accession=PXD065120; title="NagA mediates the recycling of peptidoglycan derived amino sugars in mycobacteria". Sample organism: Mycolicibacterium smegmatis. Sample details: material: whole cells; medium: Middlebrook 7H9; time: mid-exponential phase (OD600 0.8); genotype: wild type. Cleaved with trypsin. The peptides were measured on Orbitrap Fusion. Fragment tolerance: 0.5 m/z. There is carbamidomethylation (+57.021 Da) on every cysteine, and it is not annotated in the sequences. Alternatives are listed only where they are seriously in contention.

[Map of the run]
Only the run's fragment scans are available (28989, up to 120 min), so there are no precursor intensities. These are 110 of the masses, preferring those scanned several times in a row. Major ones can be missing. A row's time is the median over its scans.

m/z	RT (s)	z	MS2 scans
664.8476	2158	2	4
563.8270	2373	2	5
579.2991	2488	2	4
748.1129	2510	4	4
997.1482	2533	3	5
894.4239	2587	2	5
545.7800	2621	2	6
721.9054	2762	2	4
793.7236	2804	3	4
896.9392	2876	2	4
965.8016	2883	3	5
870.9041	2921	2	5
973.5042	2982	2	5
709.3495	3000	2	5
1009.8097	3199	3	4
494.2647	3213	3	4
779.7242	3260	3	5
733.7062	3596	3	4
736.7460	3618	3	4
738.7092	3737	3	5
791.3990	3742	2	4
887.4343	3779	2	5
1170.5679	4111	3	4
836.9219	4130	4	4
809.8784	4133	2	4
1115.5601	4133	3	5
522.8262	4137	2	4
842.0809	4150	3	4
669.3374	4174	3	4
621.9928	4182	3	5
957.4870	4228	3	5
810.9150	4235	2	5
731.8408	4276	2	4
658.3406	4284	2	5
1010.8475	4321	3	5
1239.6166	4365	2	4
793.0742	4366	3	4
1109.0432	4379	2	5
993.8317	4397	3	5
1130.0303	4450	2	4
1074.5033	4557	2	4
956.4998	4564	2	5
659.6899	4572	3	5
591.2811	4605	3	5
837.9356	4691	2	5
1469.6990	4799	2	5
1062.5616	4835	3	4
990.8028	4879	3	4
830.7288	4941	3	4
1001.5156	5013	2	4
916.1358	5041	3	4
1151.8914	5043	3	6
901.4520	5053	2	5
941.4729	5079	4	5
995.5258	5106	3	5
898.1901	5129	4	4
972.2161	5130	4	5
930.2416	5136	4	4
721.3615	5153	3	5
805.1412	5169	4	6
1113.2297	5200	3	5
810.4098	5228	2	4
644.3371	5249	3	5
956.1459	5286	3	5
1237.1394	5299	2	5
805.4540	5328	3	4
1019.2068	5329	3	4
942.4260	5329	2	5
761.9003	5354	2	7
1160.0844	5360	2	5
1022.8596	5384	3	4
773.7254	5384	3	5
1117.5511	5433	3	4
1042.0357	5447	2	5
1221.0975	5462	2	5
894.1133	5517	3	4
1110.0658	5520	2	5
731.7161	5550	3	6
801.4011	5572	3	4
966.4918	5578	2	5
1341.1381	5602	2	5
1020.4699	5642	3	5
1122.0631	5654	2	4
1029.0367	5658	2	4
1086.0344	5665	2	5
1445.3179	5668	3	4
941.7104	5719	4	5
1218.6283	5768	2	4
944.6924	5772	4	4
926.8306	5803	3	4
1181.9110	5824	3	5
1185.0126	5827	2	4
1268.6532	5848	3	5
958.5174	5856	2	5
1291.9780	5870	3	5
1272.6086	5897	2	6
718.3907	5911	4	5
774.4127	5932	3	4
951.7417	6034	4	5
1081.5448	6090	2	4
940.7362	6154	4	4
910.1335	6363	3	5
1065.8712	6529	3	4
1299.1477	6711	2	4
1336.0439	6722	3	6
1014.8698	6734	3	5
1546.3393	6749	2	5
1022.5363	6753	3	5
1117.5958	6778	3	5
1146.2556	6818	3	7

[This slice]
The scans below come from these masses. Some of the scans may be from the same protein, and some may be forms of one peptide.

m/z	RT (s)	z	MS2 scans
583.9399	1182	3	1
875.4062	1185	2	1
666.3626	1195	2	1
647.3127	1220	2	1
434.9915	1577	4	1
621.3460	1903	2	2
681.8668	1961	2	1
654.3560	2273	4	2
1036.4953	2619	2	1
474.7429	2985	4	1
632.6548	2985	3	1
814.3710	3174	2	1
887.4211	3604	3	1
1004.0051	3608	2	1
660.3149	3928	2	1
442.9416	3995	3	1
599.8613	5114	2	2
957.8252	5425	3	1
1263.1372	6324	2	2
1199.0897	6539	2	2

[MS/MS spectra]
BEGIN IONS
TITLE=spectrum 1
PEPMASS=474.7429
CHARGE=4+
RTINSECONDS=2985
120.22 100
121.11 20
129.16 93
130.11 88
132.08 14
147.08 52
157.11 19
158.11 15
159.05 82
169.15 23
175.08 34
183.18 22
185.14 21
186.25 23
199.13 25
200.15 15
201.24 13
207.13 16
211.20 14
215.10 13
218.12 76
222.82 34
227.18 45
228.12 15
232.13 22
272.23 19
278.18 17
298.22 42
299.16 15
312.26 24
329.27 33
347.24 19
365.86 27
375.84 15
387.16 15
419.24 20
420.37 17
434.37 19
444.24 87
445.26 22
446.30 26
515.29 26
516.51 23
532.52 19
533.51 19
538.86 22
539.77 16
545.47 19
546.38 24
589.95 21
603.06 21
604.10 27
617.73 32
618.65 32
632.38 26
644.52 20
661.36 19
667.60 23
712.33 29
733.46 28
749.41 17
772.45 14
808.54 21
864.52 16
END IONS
Fragment assignments: imm F = 120.22; y1-H2O = 129.16; y4 = 444.24; y2 = 218.12; y1 = 147.08; y4 2+ = 222.82; b11 2+ = 617.73; y5 = 515.29; y12 2+ = 632.38; y4 M+1 = 445.26; y3 = 347.24; y7 = 749.41; y8 = 864.52
Peptide matches:
1) FDDRVTGKLDSFAPEAK 99%

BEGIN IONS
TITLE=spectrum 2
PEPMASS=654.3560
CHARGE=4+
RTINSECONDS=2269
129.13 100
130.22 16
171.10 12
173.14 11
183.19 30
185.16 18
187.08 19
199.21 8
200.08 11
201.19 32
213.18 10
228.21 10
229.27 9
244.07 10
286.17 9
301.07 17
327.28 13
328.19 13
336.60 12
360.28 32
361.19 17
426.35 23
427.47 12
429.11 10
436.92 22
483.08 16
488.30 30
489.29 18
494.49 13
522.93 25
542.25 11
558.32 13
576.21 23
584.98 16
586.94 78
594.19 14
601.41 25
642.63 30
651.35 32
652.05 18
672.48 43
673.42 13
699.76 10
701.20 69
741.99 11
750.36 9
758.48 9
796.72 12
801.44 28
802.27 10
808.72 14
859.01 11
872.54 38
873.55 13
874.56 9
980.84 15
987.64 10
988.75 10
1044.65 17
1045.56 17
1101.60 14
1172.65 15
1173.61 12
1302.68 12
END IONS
Fragment assignments: b7 = 672.48; y4-H2O = 488.30; b2 = 187.08; b7 M+1 = 673.42; y2-H2O = 228.21
Peptide matches:
1) GEATAELLELAELTGIPVVTTLM[Oxidation]AR 60%

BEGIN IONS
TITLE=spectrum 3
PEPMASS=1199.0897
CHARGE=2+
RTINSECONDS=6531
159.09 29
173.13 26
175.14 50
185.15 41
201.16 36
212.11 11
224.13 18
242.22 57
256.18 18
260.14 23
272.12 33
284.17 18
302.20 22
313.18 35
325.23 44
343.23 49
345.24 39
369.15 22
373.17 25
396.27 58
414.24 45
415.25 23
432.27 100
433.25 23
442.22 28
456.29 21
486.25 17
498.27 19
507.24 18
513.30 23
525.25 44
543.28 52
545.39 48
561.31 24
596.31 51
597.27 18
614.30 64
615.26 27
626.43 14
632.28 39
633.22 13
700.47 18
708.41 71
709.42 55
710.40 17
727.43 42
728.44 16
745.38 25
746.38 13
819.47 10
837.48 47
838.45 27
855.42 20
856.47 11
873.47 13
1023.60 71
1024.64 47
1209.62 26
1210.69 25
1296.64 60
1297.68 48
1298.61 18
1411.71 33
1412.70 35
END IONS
Fragment assignments: y4 or b5 = 432.27; y6 = 708.41; y8 = 1023.60; b7-H2O = 614.30; y10 = 1296.64; b3-H2O = 242.22; b6-H2O = 543.28; y1 = 175.14; b4-H2O = 343.23; y10 M+1 = 1297.68; y5 = 545.39; y7 = 837.48; y8 M+1 = 1024.64; b5-H2O = 414.24; b8-H2O = 727.43; y3 = 345.24; b7 = 632.28; y11 M+1 = 1412.70; y11 = 1411.71; b7-H2O M+1 = 615.26; y7 M+1 = 838.45; y9 = 1209.62; y9 M+1 = 1210.69; b8 = 745.38; b6 = 561.31; b3 = 260.14; b9-H2O = 855.42; b8-H2O M+1 = 728.44; b9 = 873.47; b8 M+1 = 746.38; b7 M+1 = 633.22; y7-H2O = 819.47
Peptide matches:
1) TGTTAEALQLDSWWEYLSGIR 99%

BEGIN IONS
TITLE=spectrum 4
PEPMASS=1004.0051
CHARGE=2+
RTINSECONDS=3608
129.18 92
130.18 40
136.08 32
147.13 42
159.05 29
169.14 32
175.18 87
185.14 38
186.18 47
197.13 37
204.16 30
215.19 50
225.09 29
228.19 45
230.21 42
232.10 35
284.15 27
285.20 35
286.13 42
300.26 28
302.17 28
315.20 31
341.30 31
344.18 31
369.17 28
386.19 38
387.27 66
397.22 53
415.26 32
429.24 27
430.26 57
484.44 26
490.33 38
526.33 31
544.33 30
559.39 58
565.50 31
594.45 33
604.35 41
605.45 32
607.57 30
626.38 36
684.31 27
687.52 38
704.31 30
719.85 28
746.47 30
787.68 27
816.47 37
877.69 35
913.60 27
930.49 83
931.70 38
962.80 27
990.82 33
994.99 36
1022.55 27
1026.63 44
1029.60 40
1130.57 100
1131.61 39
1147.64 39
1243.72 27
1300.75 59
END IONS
Fragment assignments: y10 = 1130.57; y1 = 175.18; y8 = 930.49; y3 = 387.27; y12 = 1300.75; y5 = 559.39; b4-H2O = 397.22; a2 = 215.19; y9 = 1029.60; y10 M+1 = 1131.61; y6 = 687.52; y7 = 816.47; precursor-H2O 2+ = 994.99; imm Y = 136.08; b4 = 415.26; b5 = 544.33; b7-H2O = 746.47; b2-H2O = 225.09; b3 = 300.26; y8-NH3 = 913.60; y11 = 1243.72
Peptide matches:
1) ELGDEYGITVNEKGDLVR 99%

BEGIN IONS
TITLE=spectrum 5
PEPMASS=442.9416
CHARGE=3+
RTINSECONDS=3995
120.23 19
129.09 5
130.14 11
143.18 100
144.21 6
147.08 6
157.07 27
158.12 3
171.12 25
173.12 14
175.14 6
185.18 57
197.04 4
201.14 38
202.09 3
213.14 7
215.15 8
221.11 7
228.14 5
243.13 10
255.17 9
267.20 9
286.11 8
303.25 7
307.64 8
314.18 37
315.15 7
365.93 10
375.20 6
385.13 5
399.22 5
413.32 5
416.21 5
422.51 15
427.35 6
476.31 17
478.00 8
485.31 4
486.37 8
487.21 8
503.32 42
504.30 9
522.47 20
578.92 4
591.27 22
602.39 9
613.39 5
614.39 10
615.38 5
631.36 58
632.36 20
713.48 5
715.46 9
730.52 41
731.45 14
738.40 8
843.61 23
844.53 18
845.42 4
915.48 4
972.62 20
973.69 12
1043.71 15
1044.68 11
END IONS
Fragment assignments: a2 = 143.18; y5 = 631.36; y4 = 503.32; y6 = 730.52; b2 = 171.12; y7 = 843.61; b11 2+ = 591.27; y8 = 972.62; y5 M+1 = 632.36; y9 2+ = 522.47; y7 2+ = 422.51; y9 = 1043.71; y6 M+1 = 731.45; y8 M+1 = 973.69; y9 M+1 = 1044.68; y1-NH3 = 130.14; y6 2+ = 365.93; y5-NH3 = 614.39; y4 M+1 = 504.30; y8 2+ = 487.21; y4-NH3 = 486.37; y8-H2O 2+ = 478.00; y2 = 303.25; y1 = 147.08; y1-H2O = 129.09; y3-NH3 = 399.22; y5-NH3 M+1 = 615.38; y3 = 416.21; y5-H2O = 613.39; y6-NH3 = 713.48; y10 2+ = 578.92; y4-H2O = 485.31
Peptide matches:
1) AVIAELVQSLRK 99%

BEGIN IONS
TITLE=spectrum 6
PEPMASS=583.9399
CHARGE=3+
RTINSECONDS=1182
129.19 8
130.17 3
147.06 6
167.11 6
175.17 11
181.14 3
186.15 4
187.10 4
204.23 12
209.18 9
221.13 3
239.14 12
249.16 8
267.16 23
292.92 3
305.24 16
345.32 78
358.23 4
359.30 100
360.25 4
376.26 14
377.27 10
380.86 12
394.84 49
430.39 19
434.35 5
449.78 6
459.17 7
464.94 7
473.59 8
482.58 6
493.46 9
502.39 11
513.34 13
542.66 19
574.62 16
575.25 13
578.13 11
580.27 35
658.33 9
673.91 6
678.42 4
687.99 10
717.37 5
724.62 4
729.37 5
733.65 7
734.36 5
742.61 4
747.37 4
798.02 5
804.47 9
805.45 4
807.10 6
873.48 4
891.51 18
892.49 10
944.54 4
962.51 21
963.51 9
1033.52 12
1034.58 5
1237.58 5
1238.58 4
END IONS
Fragment assignments: b7 2+ = 359.30; y11 3+ = 345.32; b8 2+ = 394.84; b6 = 580.27; b2 = 267.16; y10 = 962.51; b9 2+ = 430.39; y9 = 891.51; y3 = 305.24; y4 = 376.26; y5 = 513.34; b12-NH3 2+ or b12-H2O 2+ = 575.25; y11 = 1033.52; y2 = 204.23; a2 = 239.14; precursor-H2O 3+ = 578.13; b11 2+ = 502.39; b14 2+ = 687.99; y9 M+1 = 892.49; y8 = 804.47; y10 M+1 = 963.51; b11-H2O 2+ = 493.46; b2-H2O = 249.16; y1-H2O = 129.19; y17 2+ = 807.10; y1 = 147.06; y11 M+1 = 1034.58; y17-H2O 2+ = 798.02; y7-H2O = 729.37; b7 = 717.37; b13 = 1237.58; b13 M+1 = 1238.58; y7 = 747.37; y4-H2O = 358.23; y2-NH3 = 187.10; y2-H2O = 186.15; y16 2+ = 742.61; y15 2+ = 678.42; y9-H2O = 873.48; y8 M+1 = 805.45; y10-H2O = 944.54
Peptide matches:
1) HEQGAGHAASGYAHATGK 99%

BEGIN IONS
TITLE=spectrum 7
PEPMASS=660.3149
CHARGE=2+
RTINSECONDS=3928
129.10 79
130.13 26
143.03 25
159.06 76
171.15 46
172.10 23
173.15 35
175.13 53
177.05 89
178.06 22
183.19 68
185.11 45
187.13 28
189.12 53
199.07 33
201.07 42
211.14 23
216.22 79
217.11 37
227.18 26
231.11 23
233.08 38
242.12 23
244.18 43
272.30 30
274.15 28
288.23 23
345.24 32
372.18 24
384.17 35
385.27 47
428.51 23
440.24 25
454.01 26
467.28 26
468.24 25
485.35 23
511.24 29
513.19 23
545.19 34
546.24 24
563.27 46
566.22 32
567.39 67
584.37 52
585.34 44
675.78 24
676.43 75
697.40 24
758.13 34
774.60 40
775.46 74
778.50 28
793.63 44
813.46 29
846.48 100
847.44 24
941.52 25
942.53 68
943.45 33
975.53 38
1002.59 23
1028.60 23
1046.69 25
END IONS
Fragment assignments: y7 = 846.48; a3 = 216.22; b2 = 129.10; imm W = 159.06; y5 = 676.43; y6 = 775.46; y4 = 563.27; b3 = 244.18; y8 = 975.53; b6 = 545.19; b4 = 345.24; y2-H2O = 274.15; y7 M+1 = 847.44; b10 = 1028.60
Peptide matches:
1) GADTEAVLRDWS 99%

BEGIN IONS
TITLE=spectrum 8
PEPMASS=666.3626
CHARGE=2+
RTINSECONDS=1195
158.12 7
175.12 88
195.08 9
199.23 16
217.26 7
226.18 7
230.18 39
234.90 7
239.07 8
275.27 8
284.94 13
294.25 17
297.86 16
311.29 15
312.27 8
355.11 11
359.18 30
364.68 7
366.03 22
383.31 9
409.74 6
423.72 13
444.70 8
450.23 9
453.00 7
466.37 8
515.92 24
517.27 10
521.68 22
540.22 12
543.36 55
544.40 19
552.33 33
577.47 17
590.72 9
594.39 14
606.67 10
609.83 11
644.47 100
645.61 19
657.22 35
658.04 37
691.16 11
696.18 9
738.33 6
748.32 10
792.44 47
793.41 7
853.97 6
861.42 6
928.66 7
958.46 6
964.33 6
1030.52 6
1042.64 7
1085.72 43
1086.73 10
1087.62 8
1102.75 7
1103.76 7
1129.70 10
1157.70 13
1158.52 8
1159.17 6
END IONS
Fragment assignments: y1 = 175.12; y7 = 792.44; b2 = 230.18; precursor-H2O 2+ = 657.22; y5 = 594.39; b11 = 1157.70; b5 = 540.22; y3-NH3 = 383.31; b11 M+1 = 1158.52; y10 = 1102.75; y1-NH3 = 158.12; y7 M+1 = 793.41; b7 = 738.33
Peptide matches:
1) TQPGRPTPPPQR 90%

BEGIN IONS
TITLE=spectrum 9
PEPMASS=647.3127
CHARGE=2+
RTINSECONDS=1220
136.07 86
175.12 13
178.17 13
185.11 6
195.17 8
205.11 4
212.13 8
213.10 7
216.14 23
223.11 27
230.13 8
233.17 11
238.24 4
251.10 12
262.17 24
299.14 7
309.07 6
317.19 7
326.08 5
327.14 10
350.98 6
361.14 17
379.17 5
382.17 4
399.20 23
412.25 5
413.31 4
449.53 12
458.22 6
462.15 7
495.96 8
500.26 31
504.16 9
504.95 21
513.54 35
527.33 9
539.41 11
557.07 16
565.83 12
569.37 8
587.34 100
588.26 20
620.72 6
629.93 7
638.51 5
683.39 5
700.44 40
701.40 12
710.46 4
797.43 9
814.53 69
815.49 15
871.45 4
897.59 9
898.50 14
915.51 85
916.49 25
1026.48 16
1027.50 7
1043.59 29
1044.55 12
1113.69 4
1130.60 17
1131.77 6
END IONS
Fragment assignments: y5 = 587.34; y8 = 915.51; y7 = 814.53; y6 = 700.44; y9-H2O 2+ = 513.54; y4 = 500.26; y9 = 1043.59; a2 = 223.11; y8 M+1 = 916.49; y2 = 262.17; y3 = 399.20; y5 M+1 = 588.26; y10 = 1130.60; b3-H2O = 361.14; y9-NH3 = 1026.48; y7 M+1 = 815.49; y8-NH3 = 898.50; y1 = 175.12; y10 2+ = 565.83; b2 = 251.10; y9 M+1 = 1044.55; y6 M+1 = 701.40; b2-H2O = 233.17; y8-H2O = 897.59; y7-NH3 = 797.43; y5-H2O = 569.37; y9-NH3 M+1 = 1027.50; b4-H2O = 462.15; y6 2+ = 350.98; y8 2+ = 458.22; y10 M+1 = 1131.77; precursor-H2O 2+ = 638.51; b3 = 379.17; y6-NH3 = 683.39; y10-NH3 = 1113.69; y3-NH3 = 382.17
Peptide matches:
1) YSQTNLSTHSR 99%

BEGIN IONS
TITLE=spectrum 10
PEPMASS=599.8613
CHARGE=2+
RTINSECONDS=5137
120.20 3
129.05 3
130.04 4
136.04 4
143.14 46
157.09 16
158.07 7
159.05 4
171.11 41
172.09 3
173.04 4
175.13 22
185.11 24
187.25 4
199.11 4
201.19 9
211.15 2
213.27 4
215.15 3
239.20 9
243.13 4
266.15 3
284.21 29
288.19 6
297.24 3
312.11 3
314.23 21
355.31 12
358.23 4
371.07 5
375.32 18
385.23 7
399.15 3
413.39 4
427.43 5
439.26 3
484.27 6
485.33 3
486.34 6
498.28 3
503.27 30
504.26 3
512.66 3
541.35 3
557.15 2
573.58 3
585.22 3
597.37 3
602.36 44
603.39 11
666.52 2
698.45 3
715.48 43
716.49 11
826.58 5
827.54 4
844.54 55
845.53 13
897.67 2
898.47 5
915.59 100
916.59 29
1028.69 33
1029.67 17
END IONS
Compared with scan 5, the neutral mass is about 128.09 Da lighter. Recurring here: that scan's b2. Moved by the same mass: scan 5's y2 to 175.13 (y1 here), y3 to 288.19 (y2 here), y4 to 375.32 (y3 here), y5 to 503.27 (y4 here), y6 to 602.36 (y5 here).
Fragment assignments: y8 = 915.59; y7 = 844.54; a2 = 143.14; y5 = 602.36; y6 = 715.48; b2 = 171.11; y9 = 1028.69; y4 = 503.27; b3 = 284.21; y8 M+1 = 916.59; y1 = 175.13; y3 = 375.32; y9 M+1 = 1029.67; y1-H2O = 157.09; y7 M+1 = 845.53; b4 = 355.31; y5 M+1 = 603.39; y6 M+1 = 716.49; y2 = 288.19; b5 = 484.27; y4-NH3 = 486.34; y8-NH3 = 898.47; y7-H2O = 826.58; y4 M+1 = 504.26; b3-H2O = 266.15; y6-NH3 = 698.45; b6 = 597.37
Peptide matches:
1) AVIAELVQSLR 99%

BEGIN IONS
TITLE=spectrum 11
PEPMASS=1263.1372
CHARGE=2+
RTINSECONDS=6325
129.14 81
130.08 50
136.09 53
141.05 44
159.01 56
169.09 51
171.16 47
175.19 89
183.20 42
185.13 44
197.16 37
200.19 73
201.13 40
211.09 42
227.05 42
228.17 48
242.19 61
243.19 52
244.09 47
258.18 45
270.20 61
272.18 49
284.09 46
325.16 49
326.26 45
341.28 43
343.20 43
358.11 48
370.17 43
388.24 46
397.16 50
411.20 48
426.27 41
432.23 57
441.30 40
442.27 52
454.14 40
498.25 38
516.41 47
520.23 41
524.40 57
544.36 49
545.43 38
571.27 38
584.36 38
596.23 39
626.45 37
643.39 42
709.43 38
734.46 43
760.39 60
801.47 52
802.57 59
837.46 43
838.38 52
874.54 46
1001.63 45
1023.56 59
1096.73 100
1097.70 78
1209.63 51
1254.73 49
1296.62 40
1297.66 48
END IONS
Compared with scan 3, the neutral mass is about 128.09 Da heavier. The peaks in common include scan 3's y1, y7, y8, y9 and y10. Shifted by that mass: that scan's b3 to 388.24 (b4 here), b7 to 760.39 (b8 here), b9 to 1001.63 (b10 here).
Fragment assignments: y1 = 175.19; y2-H2O or b3-NH3 = 270.20; b8 = 760.39; y8 = 1023.56; y4 = 432.23; imm W = 159.01; imm Y = 136.09; y9 = 1209.63; b4 = 388.24; b10 = 1001.63; y7 = 837.46; y10 = 1296.62
Peptide matches:
1) KTGTTAEALQLDSWWEYLSGIR 90%

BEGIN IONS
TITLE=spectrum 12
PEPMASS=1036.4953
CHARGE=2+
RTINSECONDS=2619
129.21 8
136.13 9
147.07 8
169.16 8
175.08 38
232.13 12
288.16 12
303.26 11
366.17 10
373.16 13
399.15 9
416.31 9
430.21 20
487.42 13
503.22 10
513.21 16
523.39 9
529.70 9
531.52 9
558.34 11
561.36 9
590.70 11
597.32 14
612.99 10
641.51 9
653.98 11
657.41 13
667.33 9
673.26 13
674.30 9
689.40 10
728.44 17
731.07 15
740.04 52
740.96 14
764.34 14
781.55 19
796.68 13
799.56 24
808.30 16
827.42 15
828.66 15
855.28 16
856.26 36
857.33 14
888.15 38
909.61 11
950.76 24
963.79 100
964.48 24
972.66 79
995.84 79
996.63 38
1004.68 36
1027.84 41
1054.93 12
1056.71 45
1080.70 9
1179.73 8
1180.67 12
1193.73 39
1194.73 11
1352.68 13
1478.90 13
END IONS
Fragment assignments: y19 2+ = 972.66; y15 2+ = 740.04; y11 = 1056.71; precursor-H2O 2+ = 1027.84; y12 = 1193.73; y1 = 175.08; y8 = 799.56; b4-NH3 = 430.21; y8-H2O = 781.55; y7 = 728.44; y12 2+ = 597.32; y6 = 657.41; y15 = 1478.90; y4 = 487.42; b3-NH3 = 373.16; b6-H2O = 673.26; y2 = 303.26; y12 M+1 = 1194.73; y5 = 558.34; y3 = 416.31
Peptide matches:
1) QNM[Oxidation]GM[Oxidation]PGMHGTVAAVAALQR 99%

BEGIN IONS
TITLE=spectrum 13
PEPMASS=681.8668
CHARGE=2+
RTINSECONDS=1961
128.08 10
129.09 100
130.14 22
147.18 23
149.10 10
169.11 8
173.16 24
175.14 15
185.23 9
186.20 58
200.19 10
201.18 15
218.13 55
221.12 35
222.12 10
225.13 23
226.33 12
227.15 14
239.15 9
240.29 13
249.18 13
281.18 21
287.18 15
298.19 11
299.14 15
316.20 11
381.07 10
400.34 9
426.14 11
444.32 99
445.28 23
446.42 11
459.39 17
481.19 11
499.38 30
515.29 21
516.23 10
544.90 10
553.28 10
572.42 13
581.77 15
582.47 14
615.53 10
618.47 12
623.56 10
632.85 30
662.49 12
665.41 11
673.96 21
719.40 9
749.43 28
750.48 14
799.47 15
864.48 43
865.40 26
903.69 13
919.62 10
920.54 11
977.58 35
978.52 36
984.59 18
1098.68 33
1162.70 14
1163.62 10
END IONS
Relative to scan 1, the neutral mass is about 533.22 Da lighter. Recurring here: scan 1's y1, y2, y4, y5, y7 and y8.
Fragment assignments: y1-H2O = 129.09; y4 = 444.32; y2 = 218.13; y8 = 864.48; y9 = 977.58; b5 = 499.38; y7 = 749.43; y8 M+1 = 865.40; a2 = 173.16; y4 M+1 = 445.28; y1 = 147.18; y5 = 515.29; b2 = 201.18; y11 = 1162.70; y7 M+1 = 750.48; y6 = 662.49; b9 = 919.62; y2-H2O = 200.19; y11 M+1 = 1163.62
Peptide matches:
1) VTGKLDSFAPEAK 99%

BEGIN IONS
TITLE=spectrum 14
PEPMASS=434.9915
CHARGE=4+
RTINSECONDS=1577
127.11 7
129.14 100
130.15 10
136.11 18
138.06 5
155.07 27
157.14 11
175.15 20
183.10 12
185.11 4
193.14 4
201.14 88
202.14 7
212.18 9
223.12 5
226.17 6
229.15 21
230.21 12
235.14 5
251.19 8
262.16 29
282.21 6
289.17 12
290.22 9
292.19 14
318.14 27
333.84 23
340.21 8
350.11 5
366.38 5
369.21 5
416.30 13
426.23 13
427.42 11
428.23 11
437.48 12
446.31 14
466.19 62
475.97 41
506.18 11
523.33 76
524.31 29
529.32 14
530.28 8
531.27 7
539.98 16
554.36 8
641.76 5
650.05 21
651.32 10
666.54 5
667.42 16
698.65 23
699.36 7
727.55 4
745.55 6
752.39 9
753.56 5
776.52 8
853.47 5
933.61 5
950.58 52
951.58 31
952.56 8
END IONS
Fragment assignments: a2 = 201.14; y4 = 523.33; y12 3+ = 466.19; y8 = 950.58; y8 2+ = 475.97; y8 M+1 = 951.58; y4 2+ = 262.16; y4 M+1 = 524.31; y12 2+ = 698.65; b2 = 229.15; y11 2+ = 650.05; y1 = 175.15; imm Y = 136.11; y9 2+ = 539.98; y3 = 426.23; y2 = 289.17; y1-H2O = 157.14; y5 = 651.32; y6 = 752.39; y7 = 853.47; y6 M+1 = 753.56; y8-NH3 = 933.61
Peptide matches:
1) IDLPGYKPTTKPHNR 99%

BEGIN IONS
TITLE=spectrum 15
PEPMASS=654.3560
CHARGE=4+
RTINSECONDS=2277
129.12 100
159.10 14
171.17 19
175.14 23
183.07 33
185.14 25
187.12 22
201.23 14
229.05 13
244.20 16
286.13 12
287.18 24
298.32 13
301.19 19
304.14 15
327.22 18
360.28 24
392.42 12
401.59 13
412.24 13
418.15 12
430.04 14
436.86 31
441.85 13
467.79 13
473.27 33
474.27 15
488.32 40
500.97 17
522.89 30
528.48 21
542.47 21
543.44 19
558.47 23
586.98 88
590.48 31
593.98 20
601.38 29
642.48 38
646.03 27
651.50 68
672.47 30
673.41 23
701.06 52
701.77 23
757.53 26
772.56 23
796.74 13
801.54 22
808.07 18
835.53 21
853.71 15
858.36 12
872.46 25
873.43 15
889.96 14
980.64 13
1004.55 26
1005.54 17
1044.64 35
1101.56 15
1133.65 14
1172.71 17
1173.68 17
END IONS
Fragment assignments: y4-H2O = 488.32; b7 = 672.47; b20 2+ = 1004.55; y1 = 175.14; b2 = 187.12; y5 2+ = 304.14; a2 = 159.10; b5 = 430.04; b5-H2O = 412.24; y2-NH3 = 229.05
Peptide matches:
1) GEATAELLELAELTGIPVVTTLM[Oxidation]AR 90%

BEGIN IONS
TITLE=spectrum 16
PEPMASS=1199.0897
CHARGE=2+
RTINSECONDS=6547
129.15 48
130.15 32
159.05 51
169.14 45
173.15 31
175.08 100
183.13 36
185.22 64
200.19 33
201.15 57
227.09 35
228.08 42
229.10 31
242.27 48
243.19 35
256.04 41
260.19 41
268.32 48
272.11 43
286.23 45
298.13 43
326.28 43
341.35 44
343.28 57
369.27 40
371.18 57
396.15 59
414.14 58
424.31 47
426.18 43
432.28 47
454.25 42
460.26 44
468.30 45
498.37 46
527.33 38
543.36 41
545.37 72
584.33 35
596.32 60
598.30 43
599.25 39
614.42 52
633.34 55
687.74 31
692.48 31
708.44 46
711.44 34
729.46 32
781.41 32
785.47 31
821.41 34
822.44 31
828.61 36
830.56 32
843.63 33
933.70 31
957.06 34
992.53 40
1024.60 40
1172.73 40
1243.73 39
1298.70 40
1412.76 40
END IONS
Same precursor as scan 3 and at about the same time. Recurring here: scan 3's b3, y1, y5 and y6.
Fragment assignments: y1 = 175.08; y5 = 545.37; y4 or b5 = 432.28; y6 = 708.44; b3 = 260.19
Peptide matches:
1) TGTTAEALQLDSWWEYLSGIR 90%

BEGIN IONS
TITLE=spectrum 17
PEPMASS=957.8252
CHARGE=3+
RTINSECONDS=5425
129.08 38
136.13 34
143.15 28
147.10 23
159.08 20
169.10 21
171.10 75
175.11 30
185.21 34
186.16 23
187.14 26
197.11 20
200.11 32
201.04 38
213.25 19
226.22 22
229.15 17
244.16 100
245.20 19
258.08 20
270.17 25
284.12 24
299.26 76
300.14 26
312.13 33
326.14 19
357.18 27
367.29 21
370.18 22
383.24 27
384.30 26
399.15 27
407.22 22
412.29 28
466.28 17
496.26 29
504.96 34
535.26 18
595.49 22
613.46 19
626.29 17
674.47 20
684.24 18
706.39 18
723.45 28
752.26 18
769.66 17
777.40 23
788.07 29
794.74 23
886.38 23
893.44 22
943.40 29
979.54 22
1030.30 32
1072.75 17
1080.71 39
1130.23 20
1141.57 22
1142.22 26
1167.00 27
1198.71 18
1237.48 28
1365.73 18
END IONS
Fragment assignments: b3 = 299.26; b2 = 171.10; y1-H2O = 129.08; imm Y = 136.13; a2 = 143.15; b4 = 412.29; y21 2+ = 1167.00; y1 = 147.10; y3 = 407.22; imm W = 159.08; b8 = 752.26; b15 2+ = 706.39; y4 = 535.26; b5-NH3 = 466.28
Peptide matches:
1) LGQIAGPDAVYVAGVGQHQM[Oxidation]WAAQFIK 90%

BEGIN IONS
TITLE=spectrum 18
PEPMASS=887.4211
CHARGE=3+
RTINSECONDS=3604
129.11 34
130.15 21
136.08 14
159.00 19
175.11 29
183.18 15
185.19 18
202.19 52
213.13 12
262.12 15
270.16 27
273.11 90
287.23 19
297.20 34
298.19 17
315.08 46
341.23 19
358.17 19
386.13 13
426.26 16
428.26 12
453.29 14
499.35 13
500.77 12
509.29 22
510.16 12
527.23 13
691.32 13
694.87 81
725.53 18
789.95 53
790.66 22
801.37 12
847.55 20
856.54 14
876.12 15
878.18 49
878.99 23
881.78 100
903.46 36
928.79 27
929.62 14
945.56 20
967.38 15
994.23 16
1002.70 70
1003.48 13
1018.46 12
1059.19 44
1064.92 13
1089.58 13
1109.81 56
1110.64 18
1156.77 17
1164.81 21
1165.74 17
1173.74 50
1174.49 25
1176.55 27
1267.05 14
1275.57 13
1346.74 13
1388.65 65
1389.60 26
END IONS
Fragment assignments: precursor-H2O 3+ = 881.78; y16 2+ = 1002.70; y18 2+ = 1109.81; y13 2+ = 789.95; y19 2+ = 1173.74; b2 = 315.08; y17 2+ = 1059.19; b2-H2O = 297.20; y1 = 175.11; y15 2+ = 928.79; y14 2+ = 847.55; a2 = 287.23; imm W = 159.00; y12 2+ = 725.53; b7 = 967.38; y2 = 262.12; imm Y = 136.08; y20 2+ = 1267.05; b4-NH3 or y13 3+ = 527.23
Peptide matches:
1) QWQTLFYDERYSQTNLSTHSR 99%

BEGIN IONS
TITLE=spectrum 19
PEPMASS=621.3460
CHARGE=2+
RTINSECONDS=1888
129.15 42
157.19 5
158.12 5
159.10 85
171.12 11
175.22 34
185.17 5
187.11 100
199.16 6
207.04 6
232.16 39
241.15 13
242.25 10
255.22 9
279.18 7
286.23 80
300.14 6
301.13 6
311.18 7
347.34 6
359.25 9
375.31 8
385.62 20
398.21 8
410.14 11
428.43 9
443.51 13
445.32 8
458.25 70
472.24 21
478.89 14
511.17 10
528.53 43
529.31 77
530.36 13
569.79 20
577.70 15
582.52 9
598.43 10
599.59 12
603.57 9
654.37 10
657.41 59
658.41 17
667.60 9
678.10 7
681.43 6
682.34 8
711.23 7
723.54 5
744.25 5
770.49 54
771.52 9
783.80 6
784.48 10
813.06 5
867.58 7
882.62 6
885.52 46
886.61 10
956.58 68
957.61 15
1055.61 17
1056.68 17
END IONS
Fragment assignments: b2 = 187.11; a2 = 159.10; b3 = 286.23; y5 = 529.31; y4 = 458.25; y9 = 956.58; y6 = 657.41; y7 = 770.49; y8 = 885.52; y10 2+ = 528.53; y2 = 232.16; y1 = 175.22; b5 = 472.24; y10 = 1055.61; y6 M+1 = 658.41; y9 M+1 = 957.61; y9 2+ = 478.89; y8 2+ = 443.51; y5 M+1 = 530.36; b8 = 784.48; y8 M+1 = 886.61; y7 M+1 = 771.52; y8-H2O = 867.58; y1-NH3 = 158.12; y1-H2O = 157.19
Peptide matches:
1) SVVADLKAPEGR 99%

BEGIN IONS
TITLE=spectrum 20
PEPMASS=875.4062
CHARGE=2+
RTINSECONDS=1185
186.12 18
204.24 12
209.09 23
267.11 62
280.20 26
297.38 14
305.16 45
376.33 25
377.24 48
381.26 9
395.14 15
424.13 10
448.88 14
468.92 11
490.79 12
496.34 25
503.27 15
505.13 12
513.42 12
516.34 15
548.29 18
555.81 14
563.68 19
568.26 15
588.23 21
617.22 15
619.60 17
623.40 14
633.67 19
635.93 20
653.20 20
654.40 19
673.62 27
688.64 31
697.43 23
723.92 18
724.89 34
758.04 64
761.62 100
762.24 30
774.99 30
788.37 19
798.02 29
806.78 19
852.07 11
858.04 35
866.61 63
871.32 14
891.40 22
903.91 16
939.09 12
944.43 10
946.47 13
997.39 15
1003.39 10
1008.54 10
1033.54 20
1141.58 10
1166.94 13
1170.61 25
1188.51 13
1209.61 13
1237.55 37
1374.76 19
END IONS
The same neutral mass as scan 6, at another charge and at about the same time. The peaks in common include scan 6's b2, b13, y2, y3, y4, y5, y9 and y11.
Fragment assignments: precursor-H2O 2+ = 866.61; b2 = 267.11; b3-H2O = 377.24; y3 = 305.16; b13 = 1237.55; y12 = 1170.61; y4 = 376.33; y9 = 891.40; y11 = 1033.54; b8 = 788.37; y2-H2O = 186.12; b3 = 395.14; y13-H2O = 1209.61; b10 = 946.47; y2 = 204.24; y5 = 513.42; y10-H2O = 944.43; b11 = 1003.39; a4 = 424.13
Peptide matches:
1) HEQGAGHAASGYAHATGK 99%

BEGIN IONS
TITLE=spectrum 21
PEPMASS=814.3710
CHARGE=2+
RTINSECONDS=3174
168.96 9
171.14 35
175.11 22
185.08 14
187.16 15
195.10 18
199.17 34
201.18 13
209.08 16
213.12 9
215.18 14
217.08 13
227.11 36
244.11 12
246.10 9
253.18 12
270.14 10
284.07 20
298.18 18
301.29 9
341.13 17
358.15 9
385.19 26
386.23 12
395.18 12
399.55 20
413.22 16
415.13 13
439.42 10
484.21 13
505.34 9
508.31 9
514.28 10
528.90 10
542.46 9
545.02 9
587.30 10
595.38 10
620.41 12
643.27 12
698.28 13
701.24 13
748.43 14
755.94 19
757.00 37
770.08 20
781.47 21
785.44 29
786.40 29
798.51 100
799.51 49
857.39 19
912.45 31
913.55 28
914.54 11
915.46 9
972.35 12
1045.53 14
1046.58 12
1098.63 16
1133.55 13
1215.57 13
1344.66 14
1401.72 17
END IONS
Fragment assignments: y13 2+ = 757.00; y2 = 227.11; b3 = 385.19; y3 = 284.07; b7 = 857.39; b12 = 1401.72; y4 = 413.22; y2-H2O = 209.08; b11 = 1344.66; a2 = 201.18; b10 = 1215.57; b8 = 972.35; y4-H2O = 395.18; b5 = 595.38
Peptide matches:
1) DIRPLFDDNEEGHA 99%

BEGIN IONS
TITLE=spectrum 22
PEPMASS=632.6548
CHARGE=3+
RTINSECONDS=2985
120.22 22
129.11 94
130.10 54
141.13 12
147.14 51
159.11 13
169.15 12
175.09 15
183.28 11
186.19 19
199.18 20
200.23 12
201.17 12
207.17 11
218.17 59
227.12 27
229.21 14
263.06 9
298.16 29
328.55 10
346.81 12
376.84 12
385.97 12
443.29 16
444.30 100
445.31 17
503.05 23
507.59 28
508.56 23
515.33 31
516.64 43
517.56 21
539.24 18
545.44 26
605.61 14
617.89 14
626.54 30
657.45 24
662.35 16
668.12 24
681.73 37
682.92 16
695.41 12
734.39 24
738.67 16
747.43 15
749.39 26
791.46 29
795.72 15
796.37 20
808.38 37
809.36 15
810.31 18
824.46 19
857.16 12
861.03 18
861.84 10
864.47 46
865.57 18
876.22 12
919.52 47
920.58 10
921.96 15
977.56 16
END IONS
Same neutral mass as scan 1, in a different charge state and at about the same time. Recurring here: scan 1's b11 2+, y1, y2, y4, y5, y7 and y8.
Fragment assignments: y4 = 444.30; y1-H2O = 129.11; y2 = 218.17; y1 = 147.14; b8 = 919.52; y8 = 864.47; b9 2+ = 516.64; y13 2+ = 681.73; y5 = 515.33; precursor-H2O 3+ = 626.54; b7 = 791.46; y7 = 749.39; b6 = 734.39; y8 M+1 = 865.57; y4 M+1 = 445.31; y9 = 977.56; y6 = 662.35; b11 2+ = 617.89; b8 M+1 = 920.58; b2 = 263.06
Peptide matches:
1) FDDRVTGKLDSFAPEAK 99%

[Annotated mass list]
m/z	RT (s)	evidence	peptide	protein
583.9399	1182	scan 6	HEQGAGHAASGYAHATGK	ilvB
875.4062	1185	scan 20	HEQGAGHAASGYAHATGK	ilvB
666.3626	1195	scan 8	TQPGRPTPPPQR	Alpha-methylacyl-CoA racemase (I7GEX0)
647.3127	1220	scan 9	YSQTNLSTHSR	ilvB
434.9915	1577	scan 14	IDLPGYKPTTKPHNR	ilvB
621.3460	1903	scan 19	SVVADLKAPEGR	Alpha-methylacyl-CoA racemase (I7GEX0)
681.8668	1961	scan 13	VTGKLDSFAPEAK	ilvB
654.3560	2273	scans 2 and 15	GEATAELLELAELTGIPVVTTLM[Oxidation]AR	ilvB
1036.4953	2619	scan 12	QNM[Oxidation]GM[Oxidation]PGMHGTVAAVAALQR	ilvB
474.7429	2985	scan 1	FDDRVTGKLDSFAPEAK	ilvB
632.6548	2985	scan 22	FDDRVTGKLDSFAPEAK	ilvB
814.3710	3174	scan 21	DIRPLFDDNEEGHA	ilvB
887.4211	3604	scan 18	QWQTLFYDERYSQTNLSTHSR	ilvB
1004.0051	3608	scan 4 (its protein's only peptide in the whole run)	ELGDEYGITVNEKGDLVR	Cupin 2 protein (A0QZT7) (rests on one peptide)
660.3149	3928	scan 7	GADTEAVLRDWS	Alpha-methylacyl-CoA racemase (I7GEX0)
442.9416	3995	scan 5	AVIAELVQSLRK	ilvB
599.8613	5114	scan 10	AVIAELVQSLR	ilvB
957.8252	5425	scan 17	LGQIAGPDAVYVAGVGQHQM[Oxidation]WAAQFIK	ilvB
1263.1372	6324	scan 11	KTGTTAEALQLDSWWEYLSGIR	ilvB
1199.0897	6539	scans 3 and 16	TGTTAEALQLDSWWEYLSGIR	ilvB

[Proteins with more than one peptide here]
- Scans 1, 3, 5, 6, 9, 10, 11, 12, 13, 14, 15, 16, 17, 18, 20, 21 and 22: 14 peptides of Acetolactate synthase (ilvB, I7FZV4). These scans cover residues 83-100, 211-225, 251-275, 284-303, 314-330, 357-389, 413-439, 515-535 and 605-618 of its 618 residues. Scan 2 may belong here too.
- Scans 7, 8 and 19: 3 peptides of Alpha-methylacyl-CoA racemase (MSMEI_5050, I7GEX0). These scans cover residues 59-70 and 340-363 of its 363 residues.